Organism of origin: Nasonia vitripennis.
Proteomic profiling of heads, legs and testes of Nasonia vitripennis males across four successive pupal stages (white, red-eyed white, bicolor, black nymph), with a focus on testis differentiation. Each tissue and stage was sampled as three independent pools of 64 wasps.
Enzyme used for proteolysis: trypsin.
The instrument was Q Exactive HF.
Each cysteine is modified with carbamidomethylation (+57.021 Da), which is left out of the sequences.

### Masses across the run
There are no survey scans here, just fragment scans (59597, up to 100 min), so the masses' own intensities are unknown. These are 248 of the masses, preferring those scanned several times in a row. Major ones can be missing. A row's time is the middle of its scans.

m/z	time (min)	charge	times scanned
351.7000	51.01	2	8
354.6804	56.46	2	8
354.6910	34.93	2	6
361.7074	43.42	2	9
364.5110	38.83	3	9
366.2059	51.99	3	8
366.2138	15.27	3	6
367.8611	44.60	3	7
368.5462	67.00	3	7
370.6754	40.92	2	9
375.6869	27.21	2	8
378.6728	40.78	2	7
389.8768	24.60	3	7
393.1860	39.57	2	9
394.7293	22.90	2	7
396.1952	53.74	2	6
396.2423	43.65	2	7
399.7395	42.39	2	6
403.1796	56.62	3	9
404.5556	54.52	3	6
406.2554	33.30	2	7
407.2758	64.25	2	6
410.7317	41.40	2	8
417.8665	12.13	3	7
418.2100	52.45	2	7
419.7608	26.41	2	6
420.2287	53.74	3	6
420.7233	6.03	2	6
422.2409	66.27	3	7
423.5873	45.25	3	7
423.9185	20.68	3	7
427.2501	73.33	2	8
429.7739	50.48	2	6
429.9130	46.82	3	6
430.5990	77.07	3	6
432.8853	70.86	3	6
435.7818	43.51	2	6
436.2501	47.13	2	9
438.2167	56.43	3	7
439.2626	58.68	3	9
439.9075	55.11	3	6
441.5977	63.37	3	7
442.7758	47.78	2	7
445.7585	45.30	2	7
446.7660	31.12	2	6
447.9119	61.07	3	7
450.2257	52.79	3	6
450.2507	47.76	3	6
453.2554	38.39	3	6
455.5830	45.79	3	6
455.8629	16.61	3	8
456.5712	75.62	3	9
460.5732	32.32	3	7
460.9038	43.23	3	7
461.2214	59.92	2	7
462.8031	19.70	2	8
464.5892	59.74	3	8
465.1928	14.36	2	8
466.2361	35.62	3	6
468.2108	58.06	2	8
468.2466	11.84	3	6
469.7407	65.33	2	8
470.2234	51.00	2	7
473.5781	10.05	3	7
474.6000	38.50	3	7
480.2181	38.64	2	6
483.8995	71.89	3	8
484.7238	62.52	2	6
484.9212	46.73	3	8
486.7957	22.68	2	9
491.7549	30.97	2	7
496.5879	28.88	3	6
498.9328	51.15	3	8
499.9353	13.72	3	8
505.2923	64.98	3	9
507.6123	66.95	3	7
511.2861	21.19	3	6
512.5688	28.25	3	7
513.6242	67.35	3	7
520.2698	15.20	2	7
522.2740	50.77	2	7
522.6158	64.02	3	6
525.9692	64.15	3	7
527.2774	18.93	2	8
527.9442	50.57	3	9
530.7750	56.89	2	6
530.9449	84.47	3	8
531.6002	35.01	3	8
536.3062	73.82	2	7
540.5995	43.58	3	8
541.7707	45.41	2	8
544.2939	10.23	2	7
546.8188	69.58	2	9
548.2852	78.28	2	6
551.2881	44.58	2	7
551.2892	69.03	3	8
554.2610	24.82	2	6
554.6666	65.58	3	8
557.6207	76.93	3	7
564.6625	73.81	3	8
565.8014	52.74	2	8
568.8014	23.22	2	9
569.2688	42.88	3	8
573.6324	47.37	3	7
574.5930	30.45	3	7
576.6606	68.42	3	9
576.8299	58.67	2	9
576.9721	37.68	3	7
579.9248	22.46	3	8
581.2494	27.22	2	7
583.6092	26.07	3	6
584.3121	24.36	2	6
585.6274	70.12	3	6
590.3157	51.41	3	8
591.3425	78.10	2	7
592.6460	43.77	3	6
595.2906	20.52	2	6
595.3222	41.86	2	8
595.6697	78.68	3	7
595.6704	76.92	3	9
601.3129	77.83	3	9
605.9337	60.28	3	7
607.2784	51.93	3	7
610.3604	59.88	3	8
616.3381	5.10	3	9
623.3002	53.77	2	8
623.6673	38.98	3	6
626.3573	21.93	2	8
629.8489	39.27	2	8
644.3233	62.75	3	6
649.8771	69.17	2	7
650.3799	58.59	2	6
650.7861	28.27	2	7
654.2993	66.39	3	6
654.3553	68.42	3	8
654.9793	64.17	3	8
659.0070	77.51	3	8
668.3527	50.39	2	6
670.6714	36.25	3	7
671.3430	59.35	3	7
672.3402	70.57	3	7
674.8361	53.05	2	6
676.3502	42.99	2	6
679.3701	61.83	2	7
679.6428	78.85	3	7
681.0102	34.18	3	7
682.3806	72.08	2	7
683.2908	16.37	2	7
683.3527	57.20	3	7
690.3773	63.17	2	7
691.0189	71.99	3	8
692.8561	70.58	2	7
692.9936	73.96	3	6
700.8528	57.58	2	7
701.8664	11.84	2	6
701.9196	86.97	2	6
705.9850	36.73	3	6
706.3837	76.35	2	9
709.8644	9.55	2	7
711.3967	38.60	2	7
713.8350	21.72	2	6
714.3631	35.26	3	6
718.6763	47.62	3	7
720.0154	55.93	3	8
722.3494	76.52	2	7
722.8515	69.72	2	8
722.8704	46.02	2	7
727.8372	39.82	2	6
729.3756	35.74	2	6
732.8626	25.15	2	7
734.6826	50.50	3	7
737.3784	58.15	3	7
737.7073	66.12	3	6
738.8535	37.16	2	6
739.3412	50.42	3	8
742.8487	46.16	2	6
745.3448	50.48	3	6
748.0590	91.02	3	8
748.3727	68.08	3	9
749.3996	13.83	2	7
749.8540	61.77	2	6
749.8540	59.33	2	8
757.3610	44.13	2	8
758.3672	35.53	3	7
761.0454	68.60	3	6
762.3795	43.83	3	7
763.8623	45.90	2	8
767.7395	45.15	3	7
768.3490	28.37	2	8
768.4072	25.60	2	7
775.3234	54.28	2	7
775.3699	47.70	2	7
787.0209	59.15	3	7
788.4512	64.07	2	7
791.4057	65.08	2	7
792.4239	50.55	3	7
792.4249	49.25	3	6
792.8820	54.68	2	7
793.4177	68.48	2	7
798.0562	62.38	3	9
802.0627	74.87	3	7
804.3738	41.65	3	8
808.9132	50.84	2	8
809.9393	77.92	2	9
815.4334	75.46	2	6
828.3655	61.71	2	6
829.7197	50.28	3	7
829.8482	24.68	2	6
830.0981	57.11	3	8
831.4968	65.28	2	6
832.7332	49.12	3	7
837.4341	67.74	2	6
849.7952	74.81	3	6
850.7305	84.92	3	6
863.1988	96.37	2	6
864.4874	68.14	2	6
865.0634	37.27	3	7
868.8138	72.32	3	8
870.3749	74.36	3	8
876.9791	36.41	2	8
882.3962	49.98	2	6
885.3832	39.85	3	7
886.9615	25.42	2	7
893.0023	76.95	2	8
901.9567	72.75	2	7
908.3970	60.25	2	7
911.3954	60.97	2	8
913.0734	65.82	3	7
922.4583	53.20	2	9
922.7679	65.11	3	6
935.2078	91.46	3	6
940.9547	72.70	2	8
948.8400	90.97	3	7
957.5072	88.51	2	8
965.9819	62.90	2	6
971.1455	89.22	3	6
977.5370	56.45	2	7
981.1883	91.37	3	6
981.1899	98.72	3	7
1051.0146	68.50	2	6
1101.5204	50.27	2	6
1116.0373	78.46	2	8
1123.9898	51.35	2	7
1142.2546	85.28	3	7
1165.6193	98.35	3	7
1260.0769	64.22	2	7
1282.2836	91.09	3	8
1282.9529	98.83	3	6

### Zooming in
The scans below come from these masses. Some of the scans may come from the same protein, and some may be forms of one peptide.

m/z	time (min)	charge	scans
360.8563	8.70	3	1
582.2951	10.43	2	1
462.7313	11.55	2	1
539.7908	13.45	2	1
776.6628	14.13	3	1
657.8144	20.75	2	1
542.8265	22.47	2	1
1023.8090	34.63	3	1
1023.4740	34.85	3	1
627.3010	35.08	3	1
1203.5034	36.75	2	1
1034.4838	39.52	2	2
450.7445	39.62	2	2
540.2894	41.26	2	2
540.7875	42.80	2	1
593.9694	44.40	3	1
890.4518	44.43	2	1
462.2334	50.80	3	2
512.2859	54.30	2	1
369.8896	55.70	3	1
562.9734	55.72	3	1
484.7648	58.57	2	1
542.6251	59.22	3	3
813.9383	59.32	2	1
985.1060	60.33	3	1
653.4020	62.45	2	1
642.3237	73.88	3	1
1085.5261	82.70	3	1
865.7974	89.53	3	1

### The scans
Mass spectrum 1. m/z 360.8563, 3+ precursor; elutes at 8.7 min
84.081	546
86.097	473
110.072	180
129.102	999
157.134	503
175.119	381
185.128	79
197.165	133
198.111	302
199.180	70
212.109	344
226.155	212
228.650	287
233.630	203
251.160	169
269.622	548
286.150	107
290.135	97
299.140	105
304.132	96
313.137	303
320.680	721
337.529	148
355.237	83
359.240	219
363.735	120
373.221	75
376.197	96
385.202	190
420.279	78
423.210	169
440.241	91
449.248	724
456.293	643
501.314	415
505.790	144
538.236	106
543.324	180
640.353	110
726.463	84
Peptide: REHDSPALR, confident
Assignments:
175.119 → y1
359.240 → y3
456.293 → y4
228.650 → y4 2+
543.324 → y5
286.150 → b2
423.210 → b3
212.109 → b3 2+
538.236 → b4
269.622 → b4 2+
313.137 → b5 2+
304.132 → b5-H2O 2+
157.134 → int AL-CO
185.128 → int AL
86.097 → immonium L/I
110.072 → immonium H

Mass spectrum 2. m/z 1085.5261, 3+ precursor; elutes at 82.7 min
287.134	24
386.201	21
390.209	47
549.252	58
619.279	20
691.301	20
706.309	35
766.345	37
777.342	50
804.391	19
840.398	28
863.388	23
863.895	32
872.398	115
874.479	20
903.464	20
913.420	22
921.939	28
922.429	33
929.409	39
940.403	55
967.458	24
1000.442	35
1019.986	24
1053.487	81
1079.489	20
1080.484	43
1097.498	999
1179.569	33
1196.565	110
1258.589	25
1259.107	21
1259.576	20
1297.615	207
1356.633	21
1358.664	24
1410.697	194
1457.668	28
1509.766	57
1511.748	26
Peptide: no peptide assigned

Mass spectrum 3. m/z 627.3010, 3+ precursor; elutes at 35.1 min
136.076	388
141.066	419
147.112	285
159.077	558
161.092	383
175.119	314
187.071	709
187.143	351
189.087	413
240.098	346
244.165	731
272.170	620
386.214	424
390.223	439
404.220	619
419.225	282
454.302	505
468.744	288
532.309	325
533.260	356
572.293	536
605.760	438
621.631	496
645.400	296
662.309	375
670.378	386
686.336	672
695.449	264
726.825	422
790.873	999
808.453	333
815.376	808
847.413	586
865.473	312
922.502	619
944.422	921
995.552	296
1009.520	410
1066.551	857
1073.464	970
Peptide: GEIKELHEEENWNPR, confident
Assignments:
175.119 → y1
272.170 → y2
386.214 → y3
572.293 → y4
686.336 → y5
815.376 → y6
944.422 → y7
1073.464 → y8
605.760 → y9 2+
662.309 → y10 2+
726.825 → y11 2+
790.873 → y12 2+
847.413 → y13 2+
187.071 → b2
670.378 → b6
404.220 → b7 2+
468.744 → b8 2+
533.260 → b9 2+
159.077 → a2
621.631 → prec-NH3 3+

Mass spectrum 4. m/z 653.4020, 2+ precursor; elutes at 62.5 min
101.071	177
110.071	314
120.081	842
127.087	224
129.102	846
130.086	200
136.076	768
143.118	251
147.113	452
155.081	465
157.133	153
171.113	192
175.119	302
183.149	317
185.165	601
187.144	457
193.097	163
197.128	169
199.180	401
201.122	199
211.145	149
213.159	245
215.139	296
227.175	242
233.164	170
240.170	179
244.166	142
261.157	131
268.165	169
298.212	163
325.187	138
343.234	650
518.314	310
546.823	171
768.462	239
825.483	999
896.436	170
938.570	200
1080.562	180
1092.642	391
Peptide: VLGPIGGGTPIPVK with an M+1 precursor, confident
Assignments:
147.113 → y1
343.234 → y3
768.462 → y8
825.483 → y9
938.570 → y10
518.314 → y11 2+
1092.642 → y12
546.823 → y12 2+
213.159 → b2
129.102 → y1-H2O
130.086 → y1-NH3
185.165 → a2
268.165 → int LGP
325.187 → int GPIG

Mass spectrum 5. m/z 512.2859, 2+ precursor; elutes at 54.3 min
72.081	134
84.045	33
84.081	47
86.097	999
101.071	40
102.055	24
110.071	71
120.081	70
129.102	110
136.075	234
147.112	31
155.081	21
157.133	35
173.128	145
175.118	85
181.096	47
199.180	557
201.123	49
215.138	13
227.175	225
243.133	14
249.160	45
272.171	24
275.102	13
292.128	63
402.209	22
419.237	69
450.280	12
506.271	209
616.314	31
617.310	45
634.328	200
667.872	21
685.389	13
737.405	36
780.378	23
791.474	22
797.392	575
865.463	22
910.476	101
Peptide: ILYQSPFR, confident
Assignments:
175.118 → y1
419.237 → y3
506.271 → y4
634.328 → y5
797.392 → y6
910.476 → y7
227.175 → b2
402.209 → y3-NH3
616.314 → y5-H2O
199.180 → a2
292.128 → int YQ
84.045 → immonium Q-NH3
86.097 → immonium L/I
101.071 → immonium Q
120.081 → immonium F
136.075 → immonium Y

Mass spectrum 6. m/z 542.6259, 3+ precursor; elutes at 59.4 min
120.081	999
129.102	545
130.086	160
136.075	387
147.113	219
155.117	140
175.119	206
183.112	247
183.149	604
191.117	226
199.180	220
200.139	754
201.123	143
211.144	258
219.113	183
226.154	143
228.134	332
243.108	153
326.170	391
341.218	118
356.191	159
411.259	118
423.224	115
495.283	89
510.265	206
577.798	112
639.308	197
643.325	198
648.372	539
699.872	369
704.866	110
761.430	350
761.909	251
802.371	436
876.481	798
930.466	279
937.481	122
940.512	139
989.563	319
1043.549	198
Peptide: NLLNQLKYETAYR, confident
Assignments:
175.119 → y1
510.265 → y4
639.308 → y5
802.371 → y6
930.466 → y7
1043.549 → y8
643.325 → y10 2+
699.872 → y11 2+
228.134 → b2
341.218 → b3
577.798 → y9-NH3 2+
200.139 → a2
356.191 → int LNQ
136.075 → immonium Y

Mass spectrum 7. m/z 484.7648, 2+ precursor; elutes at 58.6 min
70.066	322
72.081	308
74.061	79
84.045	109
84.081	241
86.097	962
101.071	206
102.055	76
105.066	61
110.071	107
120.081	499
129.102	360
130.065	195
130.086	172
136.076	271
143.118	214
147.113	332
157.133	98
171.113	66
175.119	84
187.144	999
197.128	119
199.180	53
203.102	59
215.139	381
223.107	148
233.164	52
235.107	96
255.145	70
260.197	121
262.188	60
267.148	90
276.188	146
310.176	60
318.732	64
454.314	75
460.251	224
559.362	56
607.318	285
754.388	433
Peptide: TLFFTSPR, confident
Assignments:
175.119 → y1
460.251 → y4
607.318 → y5
754.388 → y6
215.139 → b2
255.145 → y2-NH3
197.128 → b2-H2O
74.061 → a1
187.144 → a2
70.066 → immonium P
86.097 → immonium L/I
120.081 → immonium F

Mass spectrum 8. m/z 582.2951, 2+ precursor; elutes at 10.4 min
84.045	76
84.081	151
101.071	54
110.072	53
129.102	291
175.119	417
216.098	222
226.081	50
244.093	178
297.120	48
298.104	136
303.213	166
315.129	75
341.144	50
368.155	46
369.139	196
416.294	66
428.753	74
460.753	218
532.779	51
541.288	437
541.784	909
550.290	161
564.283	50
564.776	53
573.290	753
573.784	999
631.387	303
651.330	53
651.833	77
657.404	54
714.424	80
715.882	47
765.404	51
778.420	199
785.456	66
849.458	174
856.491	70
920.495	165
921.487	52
Peptide: QDAAM[Oxidation]SQLKR, confident
Assignments:
175.119 → y1
303.213 → y2
416.294 → y3
631.387 → y5
778.420 → y6
849.458 → y7
920.495 → y8
460.753 → y8 2+
244.093 → b2
315.129 → b3
714.424 → y6-CH4SO
785.456 → y7-CH4SO
428.753 → y8-CH4SO 2+
226.081 → b2-H2O
297.120 → b3-H2O
298.104 → b3-NH3
368.155 → b4-H2O
369.139 → b4-NH3
101.071 → a1
216.098 → a2
573.290 → prec-H2O 2+
573.784 → prec-NH3 2+
84.045 → immonium Q-NH3
84.081 → immonium K-NH3

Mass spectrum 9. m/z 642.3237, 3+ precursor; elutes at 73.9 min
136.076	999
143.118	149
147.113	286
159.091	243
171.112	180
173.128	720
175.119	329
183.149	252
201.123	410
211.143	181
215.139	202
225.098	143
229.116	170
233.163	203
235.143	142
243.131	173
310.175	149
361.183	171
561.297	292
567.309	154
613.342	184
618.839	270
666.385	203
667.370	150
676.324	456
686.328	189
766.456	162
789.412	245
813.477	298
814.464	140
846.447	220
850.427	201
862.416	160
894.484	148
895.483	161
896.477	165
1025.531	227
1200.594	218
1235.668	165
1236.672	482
Peptide: TVTADHVTYFIDSLGER with an M+1 precursor, fairly confident
Assignments:
175.119 → y1
361.183 → y3
561.297 → y5
676.324 → y6
789.412 → y7
1200.594 → y10
862.416 → y15 2+
201.123 → b2
173.128 → a2
143.118 → int LG-CO
171.112 → int LG
229.116 → int ID
136.076 → immonium Y

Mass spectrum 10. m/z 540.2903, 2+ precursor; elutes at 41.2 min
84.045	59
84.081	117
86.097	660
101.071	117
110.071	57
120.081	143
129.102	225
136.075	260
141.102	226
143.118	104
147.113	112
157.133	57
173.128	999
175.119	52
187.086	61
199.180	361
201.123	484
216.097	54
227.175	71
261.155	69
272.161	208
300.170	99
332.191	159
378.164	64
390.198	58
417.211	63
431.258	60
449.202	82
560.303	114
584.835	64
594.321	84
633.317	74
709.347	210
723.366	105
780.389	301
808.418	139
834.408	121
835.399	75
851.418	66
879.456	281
Peptide: SLAVDYVANK, confident
Assignments:
147.113 → y1
261.155 → y2
332.191 → y3
431.258 → y4
594.321 → y5
709.347 → y6
808.418 → y7
879.456 → y8
201.123 → b2
272.161 → b3
129.102 → y1-H2O
173.128 → a2
378.164 → int VDY
449.202 → int AVDY
84.081 → immonium K-NH3
86.097 → immonium L/I
136.075 → immonium Y
Apparently also in the isolation window: LIQYGLNEK [z=2] - b2 227.175, y3 390.198, y5 560.303, y6 723.366, y7 851.418

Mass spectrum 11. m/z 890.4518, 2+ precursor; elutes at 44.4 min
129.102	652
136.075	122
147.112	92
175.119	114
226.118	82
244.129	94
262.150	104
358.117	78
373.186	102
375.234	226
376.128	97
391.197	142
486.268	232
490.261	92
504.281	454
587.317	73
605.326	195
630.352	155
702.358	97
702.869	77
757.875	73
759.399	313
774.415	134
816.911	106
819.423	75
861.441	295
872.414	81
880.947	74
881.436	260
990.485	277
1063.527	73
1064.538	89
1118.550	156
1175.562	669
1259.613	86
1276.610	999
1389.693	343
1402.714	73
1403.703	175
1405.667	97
Peptide: FDKLTGQESGNLDLSR, confident
Assignments:
175.119 → y1
262.150 → y2
375.234 → y3
490.261 → y4
774.415 → y7
861.441 → y8
990.485 → y9
1118.550 → y10
1175.562 → y11
1276.610 → y12
1389.693 → y13
759.399 → y14 2+
816.911 → y15 2+
391.197 → b3
504.281 → b4
605.326 → b5
1405.667 → b13
373.186 → b3-H2O
486.268 → b4-H2O
587.317 → b5-H2O
881.436 → prec-H2O 2+
244.129 → int DK

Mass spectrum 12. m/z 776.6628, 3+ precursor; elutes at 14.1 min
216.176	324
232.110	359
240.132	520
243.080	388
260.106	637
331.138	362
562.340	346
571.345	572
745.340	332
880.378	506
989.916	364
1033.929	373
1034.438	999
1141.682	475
Peptide: VCACGTDQKLQENGSSCHKM[Oxidation] with an M+2 precursor, tentative
Assignments:
1033.929 → y18 2+
260.106 → b2
331.138 → b3
989.916 → y17-NH3 2+
232.110 → a2
1034.438 → y18 2+ 13C

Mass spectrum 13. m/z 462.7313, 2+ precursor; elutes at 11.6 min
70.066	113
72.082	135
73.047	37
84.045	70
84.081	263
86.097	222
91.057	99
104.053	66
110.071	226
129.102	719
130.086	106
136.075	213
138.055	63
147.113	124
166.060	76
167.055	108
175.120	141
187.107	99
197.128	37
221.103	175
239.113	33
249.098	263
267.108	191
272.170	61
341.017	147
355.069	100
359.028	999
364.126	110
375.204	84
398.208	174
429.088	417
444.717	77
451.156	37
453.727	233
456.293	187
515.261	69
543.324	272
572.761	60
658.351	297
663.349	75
Relative to scan 1, the neutral mass is about 156.10 Da lighter. Recurring here: scan 1's y1, y4 and y5. Moved by the same mass: that scan's b3 to 267.108 (b2 here).
Peptide: EHDSPALR, confident
Assignments:
175.120 → y1
456.293 → y4
543.324 → y5
658.351 → y6
398.208 → y7 2+
267.108 → b2
249.098 → b2-H2O
364.126 → b3-H2O
451.156 → b4-H2O
239.113 → a2
453.727 → prec-H2O 2+
70.066 → immonium P
84.045 → immonium E-H2O
86.097 → immonium L/I
110.071 → immonium H

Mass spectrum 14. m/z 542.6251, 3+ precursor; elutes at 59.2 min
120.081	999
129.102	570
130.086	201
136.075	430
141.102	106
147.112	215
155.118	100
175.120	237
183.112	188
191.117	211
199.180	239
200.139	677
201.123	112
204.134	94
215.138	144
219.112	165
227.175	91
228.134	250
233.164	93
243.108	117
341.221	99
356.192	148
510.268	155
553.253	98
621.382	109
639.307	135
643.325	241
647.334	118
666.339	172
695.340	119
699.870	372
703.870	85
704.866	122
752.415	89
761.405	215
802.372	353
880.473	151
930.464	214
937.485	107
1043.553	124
The same precursor as scan 6 and at about the same time. Recurring here: that scan's y1, y4, y5, y6, y7, y8, y10 2+ and y11 2+.
Peptide: NLLNQLKYETAYR, confident
Assignments:
175.120 → y1
510.268 → y4
639.307 → y5
802.372 → y6
930.464 → y7
1043.553 → y8
643.325 → y10 2+
699.870 → y11 2+
228.134 → b2
341.221 → b3
200.139 → a2
356.192 → int LNQ
136.075 → immonium Y

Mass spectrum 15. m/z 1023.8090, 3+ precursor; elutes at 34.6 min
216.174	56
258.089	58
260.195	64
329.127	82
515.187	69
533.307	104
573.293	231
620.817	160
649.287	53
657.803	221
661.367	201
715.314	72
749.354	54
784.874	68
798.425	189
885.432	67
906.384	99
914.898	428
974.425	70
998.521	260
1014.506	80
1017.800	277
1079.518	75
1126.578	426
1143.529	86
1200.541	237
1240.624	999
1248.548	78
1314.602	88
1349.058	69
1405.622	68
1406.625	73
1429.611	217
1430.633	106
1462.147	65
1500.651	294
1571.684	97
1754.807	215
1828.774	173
Peptide: SVETRPQSIQNPCAADNGGCQHQCLIK with an M+1 precursor, confident
Assignments:
260.195 → y2
533.307 → y4
661.367 → y5
798.425 → y6
1143.529 → y9
1200.541 → y10
1314.602 → y11
657.803 → y11 2+
1429.611 → y12
715.314 → y12 2+
1500.651 → y13
1571.684 → y14
1828.774 → y16
914.898 → y16 2+
1248.548 → y22 2+
573.293 → b5
885.432 → b8
998.521 → b9
1126.578 → b10
1240.624 → b11
620.817 → b11 2+
749.354 → b13 2+
784.874 → b14 2+
1754.807 → b16
649.287 → y11-NH3 2+
906.384 → y16-NH3 2+
1017.800 → prec-NH3 3+
258.089 → int PC
329.127 → int PCA
515.187 → int PCAAD

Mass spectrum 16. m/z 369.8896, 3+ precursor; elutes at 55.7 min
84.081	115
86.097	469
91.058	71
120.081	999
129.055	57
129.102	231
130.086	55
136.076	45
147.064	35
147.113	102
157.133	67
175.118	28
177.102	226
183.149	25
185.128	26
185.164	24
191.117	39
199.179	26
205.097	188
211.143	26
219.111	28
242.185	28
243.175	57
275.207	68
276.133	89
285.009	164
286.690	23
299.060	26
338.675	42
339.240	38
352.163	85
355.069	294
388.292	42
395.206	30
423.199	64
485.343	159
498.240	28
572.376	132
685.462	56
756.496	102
Peptide: FGFAISPLKK, confident
Assignments:
147.113 → y1
275.207 → y2
388.292 → y3
485.343 → y4
243.175 → y4 2+
572.376 → y5
286.690 → y5 2+
685.462 → y6
756.496 → y7
205.097 → b2
352.163 → b3
423.199 → b4
129.102 → y1-H2O
130.086 → y1-NH3
177.102 → a2
395.206 → a4
157.133 → int AI-CO
183.149 → int PL-CO
185.128 → int AI
191.117 → int FA-CO
211.143 → int PL
219.111 → int FA
242.185 → int LK
276.133 → int GFA
339.240 → int PLK
84.081 → immonium K-NH3
86.097 → immonium L/I
120.081 → immonium F

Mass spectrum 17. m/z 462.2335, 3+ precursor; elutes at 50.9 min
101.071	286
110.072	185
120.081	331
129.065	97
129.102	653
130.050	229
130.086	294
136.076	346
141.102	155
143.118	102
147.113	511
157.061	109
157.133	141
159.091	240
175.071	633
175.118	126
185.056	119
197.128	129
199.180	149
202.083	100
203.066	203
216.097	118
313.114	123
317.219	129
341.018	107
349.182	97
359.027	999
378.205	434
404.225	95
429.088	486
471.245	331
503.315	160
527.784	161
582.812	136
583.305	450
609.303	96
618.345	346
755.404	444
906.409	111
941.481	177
Peptide: DSQLWHDSVGIK, confident
Assignments:
147.113 → y1
317.219 → y3
503.315 → y5
618.345 → y6
755.404 → y7
378.205 → y7 2+
941.481 → y8
471.245 → y8 2+
527.784 → y9 2+
203.066 → b2
129.102 → y1-H2O
130.086 → y1-NH3
582.812 → y10-H2O 2+
583.305 → y10-NH3 2+
185.056 → b2-H2O
313.114 → b3-H2O
175.071 → a2
216.097 → int SQ
101.071 → immonium Q
110.072 → immonium H
159.091 → immonium W

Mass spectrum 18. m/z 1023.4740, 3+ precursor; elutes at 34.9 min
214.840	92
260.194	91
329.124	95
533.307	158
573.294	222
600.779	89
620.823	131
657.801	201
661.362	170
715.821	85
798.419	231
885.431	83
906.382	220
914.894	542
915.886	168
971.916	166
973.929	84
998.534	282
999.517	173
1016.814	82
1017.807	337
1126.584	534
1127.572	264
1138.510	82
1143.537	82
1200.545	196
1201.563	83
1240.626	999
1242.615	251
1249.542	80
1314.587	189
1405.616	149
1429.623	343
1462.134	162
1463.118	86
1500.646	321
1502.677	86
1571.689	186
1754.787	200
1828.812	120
Peptide: SVETRPQSIQNPCAADNGGCQHQCLIK, confident
Assignments:
260.194 → y2
533.307 → y4
661.362 → y5
1143.537 → y9
1200.545 → y10
600.779 → y10 2+
1314.587 → y11
657.801 → y11 2+
1429.623 → y12
1500.646 → y13
1571.689 → y14
1828.812 → y16
914.894 → y16 2+
971.916 → y17 2+
573.294 → b5
798.419 → b7
885.431 → b8
998.534 → b9
1126.584 → b10
1240.626 → b11
620.823 → b11 2+
1754.787 → b16
906.382 → y16-NH3 2+
1017.807 → prec-NH3 3+
329.124 → int PCA

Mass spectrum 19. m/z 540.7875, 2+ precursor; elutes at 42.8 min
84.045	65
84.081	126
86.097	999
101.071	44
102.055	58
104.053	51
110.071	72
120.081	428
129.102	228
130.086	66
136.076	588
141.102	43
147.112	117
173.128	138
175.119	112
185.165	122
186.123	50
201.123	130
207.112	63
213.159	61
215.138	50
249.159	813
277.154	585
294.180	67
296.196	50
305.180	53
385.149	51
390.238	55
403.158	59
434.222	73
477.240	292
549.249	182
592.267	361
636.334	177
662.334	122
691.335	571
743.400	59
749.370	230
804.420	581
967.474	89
Peptide: LYIVDTSNR, confident
Assignments:
175.119 → y1
477.240 → y4
592.267 → y5
691.335 → y6
804.420 → y7
967.474 → y8
277.154 → b2
390.238 → b3
249.159 → a2
185.165 → int IV-CO
213.159 → int IV
86.097 → immonium L/I
136.076 → immonium Y
Apparently also in the isolation window: EGFSLDEGTK [z=2] - y1 147.112, y3 305.180, y4 434.222, y5 549.249, y6 662.334, y7 749.370

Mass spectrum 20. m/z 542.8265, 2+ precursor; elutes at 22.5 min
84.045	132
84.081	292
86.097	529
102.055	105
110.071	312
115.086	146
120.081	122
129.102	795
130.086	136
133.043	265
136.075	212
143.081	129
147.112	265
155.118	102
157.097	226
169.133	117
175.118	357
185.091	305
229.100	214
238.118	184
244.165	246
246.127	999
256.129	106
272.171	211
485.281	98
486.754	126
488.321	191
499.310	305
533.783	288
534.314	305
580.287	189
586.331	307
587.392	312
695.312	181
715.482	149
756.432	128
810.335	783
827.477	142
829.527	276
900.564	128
Peptide: SPANKVVTLR, confident
Assignments:
175.118 → y1
488.321 → y4
587.392 → y5
715.482 → y6
829.527 → y7
900.564 → y8
499.310 → y9 2+
185.091 → b2
256.129 → b3
238.118 → b3-H2O
157.097 → a2
534.314 → prec-NH3 2+
84.081 → immonium K-NH3
86.097 → immonium L/I

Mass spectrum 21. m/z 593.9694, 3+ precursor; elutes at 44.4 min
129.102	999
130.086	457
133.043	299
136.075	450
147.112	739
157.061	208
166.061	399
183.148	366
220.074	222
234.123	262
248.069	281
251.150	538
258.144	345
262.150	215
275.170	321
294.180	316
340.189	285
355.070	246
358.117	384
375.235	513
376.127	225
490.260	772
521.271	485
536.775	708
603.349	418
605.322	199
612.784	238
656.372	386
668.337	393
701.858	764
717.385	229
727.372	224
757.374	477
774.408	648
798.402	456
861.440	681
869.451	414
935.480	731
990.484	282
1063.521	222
Same neutral mass as scan 11, in a different charge state and at about the same time. The peaks in common include scan 11's b5, y2, y3, y4, y7, y8 and y9.
Peptide: FDKLTGQESGNLDLSR, confident
Assignments:
262.150 → y2
375.235 → y3
490.260 → y4
603.349 → y5
717.385 → y6
774.408 → y7
861.440 → y8
990.484 → y9
605.322 → b5
757.374 → y7-NH3

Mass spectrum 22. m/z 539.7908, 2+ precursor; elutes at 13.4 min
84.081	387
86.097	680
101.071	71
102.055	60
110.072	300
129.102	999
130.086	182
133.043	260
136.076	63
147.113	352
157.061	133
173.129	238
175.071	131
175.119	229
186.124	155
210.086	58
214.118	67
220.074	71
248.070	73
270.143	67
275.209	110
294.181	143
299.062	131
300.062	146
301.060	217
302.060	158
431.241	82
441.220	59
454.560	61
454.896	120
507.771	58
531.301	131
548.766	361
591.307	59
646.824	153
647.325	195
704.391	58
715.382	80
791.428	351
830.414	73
Peptide: SSISINSDKK, confident
Assignments:
147.113 → y1
275.209 → y2
591.307 → y5
704.391 → y6
791.428 → y7
175.071 → b2
129.102 → y1-H2O
130.086 → y1-NH3
157.061 → b2-H2O
270.143 → b3-H2O
84.081 → immonium K-NH3
86.097 → immonium L/I

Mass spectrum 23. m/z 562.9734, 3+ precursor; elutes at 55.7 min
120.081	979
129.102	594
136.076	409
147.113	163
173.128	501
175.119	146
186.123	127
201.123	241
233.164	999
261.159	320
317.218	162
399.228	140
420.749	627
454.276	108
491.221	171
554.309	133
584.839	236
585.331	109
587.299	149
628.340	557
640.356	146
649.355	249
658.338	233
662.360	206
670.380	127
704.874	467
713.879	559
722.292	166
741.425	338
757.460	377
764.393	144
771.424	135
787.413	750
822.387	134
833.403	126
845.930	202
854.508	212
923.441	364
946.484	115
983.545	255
Peptide: LFEEGKELLSSHGLK, confident
Assignments:
147.113 → y1
317.218 → y3
454.276 → y4
628.340 → y6
741.425 → y7
854.508 → y8
983.545 → y9
584.839 → y11 2+
649.355 → y12 2+
713.879 → y13 2+
787.413 → y14 2+
261.159 → b2
833.403 → b7
946.484 → b8
129.102 → y1-H2O
640.356 → y12-H2O 2+
704.874 → y13-H2O 2+
233.164 → a2
173.128 → int LS-CO
186.123 → int GK
201.123 → int LS
120.081 → immonium F

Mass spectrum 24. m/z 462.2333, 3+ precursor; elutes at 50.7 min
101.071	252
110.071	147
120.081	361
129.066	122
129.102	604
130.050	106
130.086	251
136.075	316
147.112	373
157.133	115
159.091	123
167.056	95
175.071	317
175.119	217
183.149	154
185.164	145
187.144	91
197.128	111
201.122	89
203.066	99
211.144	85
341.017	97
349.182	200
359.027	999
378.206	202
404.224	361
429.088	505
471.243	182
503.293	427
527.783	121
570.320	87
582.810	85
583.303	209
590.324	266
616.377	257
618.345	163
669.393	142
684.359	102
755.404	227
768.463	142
Same precursor as scan 17 and at about the same time. Recurring here: scan 17's b2, y1, y6, y7, y7 2+, y8 2+ and y9 2+.
Peptide: DSQLWHDSVGIK, confident
Assignments:
147.112 → y1
618.345 → y6
755.404 → y7
378.206 → y7 2+
471.243 → y8 2+
527.783 → y9 2+
203.066 → b2
129.102 → y1-H2O
130.086 → y1-NH3
582.810 → y10-H2O 2+
583.303 → y10-NH3 2+
175.071 → a2
101.071 → immonium Q
110.071 → immonium H
159.091 → immonium W
Apparently also in the isolation window: VKLNDVVIVSAAR [z=3] - y1 175.119, y4 404.224, y5 503.293, b5 570.320, y6 616.377, b6 669.393, b7 768.463

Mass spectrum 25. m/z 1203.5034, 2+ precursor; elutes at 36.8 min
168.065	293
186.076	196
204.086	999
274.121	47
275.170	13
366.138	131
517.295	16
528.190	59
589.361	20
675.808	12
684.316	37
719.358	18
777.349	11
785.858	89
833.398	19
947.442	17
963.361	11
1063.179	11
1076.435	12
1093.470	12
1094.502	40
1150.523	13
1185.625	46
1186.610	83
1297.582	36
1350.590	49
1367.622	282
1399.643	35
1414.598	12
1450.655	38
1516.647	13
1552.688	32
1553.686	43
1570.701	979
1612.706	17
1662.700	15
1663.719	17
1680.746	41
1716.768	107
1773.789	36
Peptide: LCFN[Glycan:HexNAc2Hex3Fuc1]NSDEIQK, fairly confident
Assignments:
275.170 → y2
517.295 → y4
719.358 → y6
833.398 → y7
947.442 → y8
1094.502 → y9
274.121 → b2
1093.470 → b9
963.361 → b8-NH3
1076.435 → b9-NH3
168.065 → oxonium HexNAc-2H2O
186.076 → oxonium HexNAc-H2O
204.086 → oxonium HexNAc
366.138 → oxonium HexHexNAc
528.190 → oxonium Hex2HexNAc
684.316 → Y0 2+
785.858 → Y1 2+
1367.622 → Y0
1570.701 → Y1
1716.768 → Y1+Fuc
1773.789 → Y2

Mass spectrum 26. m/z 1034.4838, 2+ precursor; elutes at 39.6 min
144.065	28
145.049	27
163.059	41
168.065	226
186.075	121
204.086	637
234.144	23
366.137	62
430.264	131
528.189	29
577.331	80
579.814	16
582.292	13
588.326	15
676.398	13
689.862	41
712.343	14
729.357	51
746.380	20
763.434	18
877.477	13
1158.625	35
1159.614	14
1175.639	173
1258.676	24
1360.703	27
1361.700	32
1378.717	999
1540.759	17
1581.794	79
Peptide: LAN[Glycan:HexNAc2Hex3]NSVFPVSK, fairly confident
Assignments:
234.144 → y2
430.264 → y4
577.331 → y5
676.398 → y6
763.434 → y7
877.477 → y8
746.380 → b7
582.292 → b6-NH3
729.357 → b7-NH3
144.065 → oxonium HexNAc fragment
168.065 → oxonium HexNAc-2H2O
186.075 → oxonium HexNAc-H2O
204.086 → oxonium HexNAc
366.137 → oxonium HexHexNAc
528.189 → oxonium Hex2HexNAc
588.326 → Y0 2+
689.862 → Y1 2+
1175.639 → Y0
1378.717 → Y1
1581.794 → Y2

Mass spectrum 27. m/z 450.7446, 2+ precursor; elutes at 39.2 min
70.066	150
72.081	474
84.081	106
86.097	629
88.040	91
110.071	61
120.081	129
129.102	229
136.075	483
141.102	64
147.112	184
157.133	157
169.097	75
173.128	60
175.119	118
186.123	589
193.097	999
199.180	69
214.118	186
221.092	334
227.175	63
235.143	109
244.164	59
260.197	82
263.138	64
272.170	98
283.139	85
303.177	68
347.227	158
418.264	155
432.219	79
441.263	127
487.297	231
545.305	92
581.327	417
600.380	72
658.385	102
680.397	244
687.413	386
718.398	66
Peptide: GYVYASLK, confident
Assignments:
147.112 → y1
260.197 → y2
347.227 → y3
418.264 → y4
581.327 → y5
680.397 → y6
221.092 → b2
129.102 → y1-H2O
193.097 → a2
235.143 → int YV-CO
263.138 → int YV
72.081 → immonium V
84.081 → immonium K-NH3
86.097 → immonium L/I
136.075 → immonium Y

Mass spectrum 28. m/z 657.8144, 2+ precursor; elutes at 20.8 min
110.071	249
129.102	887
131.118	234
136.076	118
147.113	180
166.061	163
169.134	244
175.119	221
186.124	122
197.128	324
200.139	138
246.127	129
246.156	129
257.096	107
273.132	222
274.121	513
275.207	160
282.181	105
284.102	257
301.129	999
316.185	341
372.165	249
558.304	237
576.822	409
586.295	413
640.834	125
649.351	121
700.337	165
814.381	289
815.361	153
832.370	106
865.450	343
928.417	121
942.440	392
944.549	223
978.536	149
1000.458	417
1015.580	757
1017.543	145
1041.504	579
Peptide: LCVQNNPNEAR, confident
Assignments:
175.119 → y1
246.156 → y2
586.295 → y5
700.337 → y6
814.381 → y7
942.440 → y8
1041.504 → y9
274.121 → b2
246.127 → a2

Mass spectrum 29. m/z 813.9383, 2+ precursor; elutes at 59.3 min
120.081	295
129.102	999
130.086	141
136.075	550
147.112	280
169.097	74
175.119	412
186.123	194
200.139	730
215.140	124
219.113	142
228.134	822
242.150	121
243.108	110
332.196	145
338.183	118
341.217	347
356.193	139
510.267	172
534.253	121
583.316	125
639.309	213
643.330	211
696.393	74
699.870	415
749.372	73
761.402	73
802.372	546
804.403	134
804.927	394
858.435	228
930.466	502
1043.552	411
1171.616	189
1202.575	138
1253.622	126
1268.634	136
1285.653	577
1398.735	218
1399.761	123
Peptide: NLLNQLKYETAYR with an M+1 precursor, confident
Assignments:
175.119 → y1
338.183 → y2
510.267 → y4
639.309 → y5
802.372 → y6
930.466 → y7
1043.552 → y8
1171.616 → y9
1285.653 → y10
643.330 → y10 2+
1398.735 → y11
699.870 → y11 2+
228.134 → b2
341.217 → b3
583.316 → b5
1268.634 → y10-NH3
200.139 → a2
804.927 → prec-NH3 2+
242.150 → int QL
243.108 → int NQ
356.193 → int LNQ
136.075 → immonium Y

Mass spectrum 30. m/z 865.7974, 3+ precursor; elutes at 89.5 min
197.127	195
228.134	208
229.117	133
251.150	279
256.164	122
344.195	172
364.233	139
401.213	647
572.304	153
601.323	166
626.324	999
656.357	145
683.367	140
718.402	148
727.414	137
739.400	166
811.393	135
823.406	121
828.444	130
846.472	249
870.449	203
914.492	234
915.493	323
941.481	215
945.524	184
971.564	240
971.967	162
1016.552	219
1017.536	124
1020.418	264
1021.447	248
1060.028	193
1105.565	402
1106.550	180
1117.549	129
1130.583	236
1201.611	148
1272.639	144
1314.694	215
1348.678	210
Peptide: AALIMQVLQLSDEQIAMLPPEQR with an M+1 precursor, fairly confident
Assignments:
626.324 → y5
739.400 → y6
870.449 → y7
941.481 → y8
256.164 → b3
727.414 → b7

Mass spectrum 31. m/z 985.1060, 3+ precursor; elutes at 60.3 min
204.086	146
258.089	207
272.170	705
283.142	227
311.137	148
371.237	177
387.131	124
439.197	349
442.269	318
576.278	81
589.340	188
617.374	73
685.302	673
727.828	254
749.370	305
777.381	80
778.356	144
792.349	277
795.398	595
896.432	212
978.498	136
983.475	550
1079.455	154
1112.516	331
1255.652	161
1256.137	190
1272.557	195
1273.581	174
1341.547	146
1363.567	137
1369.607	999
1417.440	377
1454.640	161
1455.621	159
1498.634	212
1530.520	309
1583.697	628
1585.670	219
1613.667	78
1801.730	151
Peptide: KVDVESHPCVSTDEPCESFCFAVPR with an M+1 precursor, confident
Assignments:
272.170 → y2
371.237 → y3
589.340 → y5
749.370 → y6
896.432 → y7
983.475 → y8
1112.516 → y9
1272.557 → y10
1369.607 → y11
685.302 → y11 2+
1498.634 → y12
1613.667 → y13
1801.730 → y15
1079.455 → y18 2+
442.269 → b4
795.398 → b7
576.278 → b10 2+
1454.640 → b13
727.828 → b13 2+
1583.697 → b14
792.349 → b14 2+
777.381 → b7-H2O
258.089 → int PC
387.131 → int EPC

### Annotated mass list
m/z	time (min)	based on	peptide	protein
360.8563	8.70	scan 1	REHDSPALR	Vitellogenin receptor (A0A7M7IWQ8)
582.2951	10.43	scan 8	QDAAM[Oxidation]SQLKR	Vitellogenin receptor (A0A7M7IWQ8)
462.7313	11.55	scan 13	EHDSPALR	Vitellogenin receptor (A0A7M7IWQ8)
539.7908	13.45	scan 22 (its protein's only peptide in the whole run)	SSISINSDKK	Rab-like protein 6 (A0A7M7HAN5) (rests on one peptide)
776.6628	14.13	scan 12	VCACGTDQKLQENGSSCHKM[Oxidation] with an M+2 precursor (only a guess)	Vitellogenin receptor (A0A7M7IWQ8), if the peptide is right
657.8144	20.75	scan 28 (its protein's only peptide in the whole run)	LCVQNNPNEAR	RRM domain-containing protein (A0A7M7M1J7) (rests on one peptide)
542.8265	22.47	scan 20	SPANKVVTLR	Vitellogenin receptor (A0A7M7IWQ8)
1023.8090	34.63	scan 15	SVETRPQSIQNPCAADNGGCQHQCLIK with an M+1 precursor	Vitellogenin receptor (A0A7M7IWQ8)
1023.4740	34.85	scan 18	SVETRPQSIQNPCAADNGGCQHQCLIK	Vitellogenin receptor (A0A7M7IWQ8)
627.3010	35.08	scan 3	GEIKELHEEENWNPR	Vitellogenin receptor (A0A7M7IWQ8)
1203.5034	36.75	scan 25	LCFN[Glycan:HexNAc2Hex3Fuc1]NSDEIQK	Vitellogenin receptor (A0A7M7IWQ8)
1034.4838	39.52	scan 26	LAN[Glycan:HexNAc2Hex3]NSVFPVSK	Vitellogenin receptor (A0A7M7IWQ8)
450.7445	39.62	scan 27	GYVYASLK	Vitellogenin receptor (A0A7M7IWQ8)
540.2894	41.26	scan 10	SLAVDYVANK	Vitellogenin receptor (A0A7M7IWQ8)
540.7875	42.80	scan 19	LYIVDTSNR	Vitellogenin receptor (A0A7M7IWQ8)
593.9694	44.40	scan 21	FDKLTGQESGNLDLSR	Vitellogenin receptor (A0A7M7IWQ8)
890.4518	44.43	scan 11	FDKLTGQESGNLDLSR	Vitellogenin receptor (A0A7M7IWQ8)
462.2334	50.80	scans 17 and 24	DSQLWHDSVGIK	Vitellogenin receptor (A0A7M7IWQ8)
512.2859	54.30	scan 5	ILYQSPFR	Vitellogenin receptor (A0A7M7IWQ8)
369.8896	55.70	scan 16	FGFAISPLKK	Vitellogenin receptor (A0A7M7IWQ8)
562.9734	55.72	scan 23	LFEEGKELLSSHGLK	Vitellogenin receptor (A0A7M7IWQ8)
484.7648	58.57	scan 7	TLFFTSPR	Vitellogenin receptor (A0A7M7IWQ8)
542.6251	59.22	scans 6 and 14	NLLNQLKYETAYR	Vitellogenin receptor (A0A7M7IWQ8)
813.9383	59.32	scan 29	NLLNQLKYETAYR with an M+1 precursor	Vitellogenin receptor (A0A7M7IWQ8)
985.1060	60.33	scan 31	KVDVESHPCVSTDEPCESFCFAVPR with an M+1 precursor	Vitellogenin receptor (A0A7M7IWQ8)
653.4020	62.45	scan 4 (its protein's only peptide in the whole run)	VLGPIGGGTPIPVK with an M+1 precursor	Rab-like protein 6 (A0A7M7HAN5) (rests on one peptide)
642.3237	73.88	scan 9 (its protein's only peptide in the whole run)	TVTADHVTYFIDSLGER with an M+1 precursor	Rab-like protein 6 (A0A7M7HAN5) (rests on one peptide)
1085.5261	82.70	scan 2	unlabelled	-
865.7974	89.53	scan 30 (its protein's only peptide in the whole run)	AALIMQVLQLSDEQIAMLPPEQR with an M+1 precursor	RRM domain-containing protein (A0A7M7M1J7) (rests on one peptide)

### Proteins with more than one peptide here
- Scans 1, 3, 5, 6, 7, 8, 10, 11, 13, 14, 15, 16, 17, 18, 19, 20, 21, 23, 24, 25, 26, 27, 29 and 31: 19 peptides of Vitellogenin receptor (A0A7M7IWQ8). These scans cover residues 79-86, 143-176, 254-263, 345-386, 439-470, 519-527, 572-582, 607-614, 674-683, 708-735 and 743-777 of its 797 residues. Scan 12 may belong here too.
- Scans 4, 9 and 22: 3 peptides of Rab-like protein 6 (A0A7M7HAN5). These scans cover residues 186-202, 314-327 and 370-379 of its 687 residues.
- Scans 28 and 30: 2 peptides of RRM domain-containing protein (100117740, A0A7M7M1J7). These scans cover residues 149-159 and 396-418 of its 434 residues.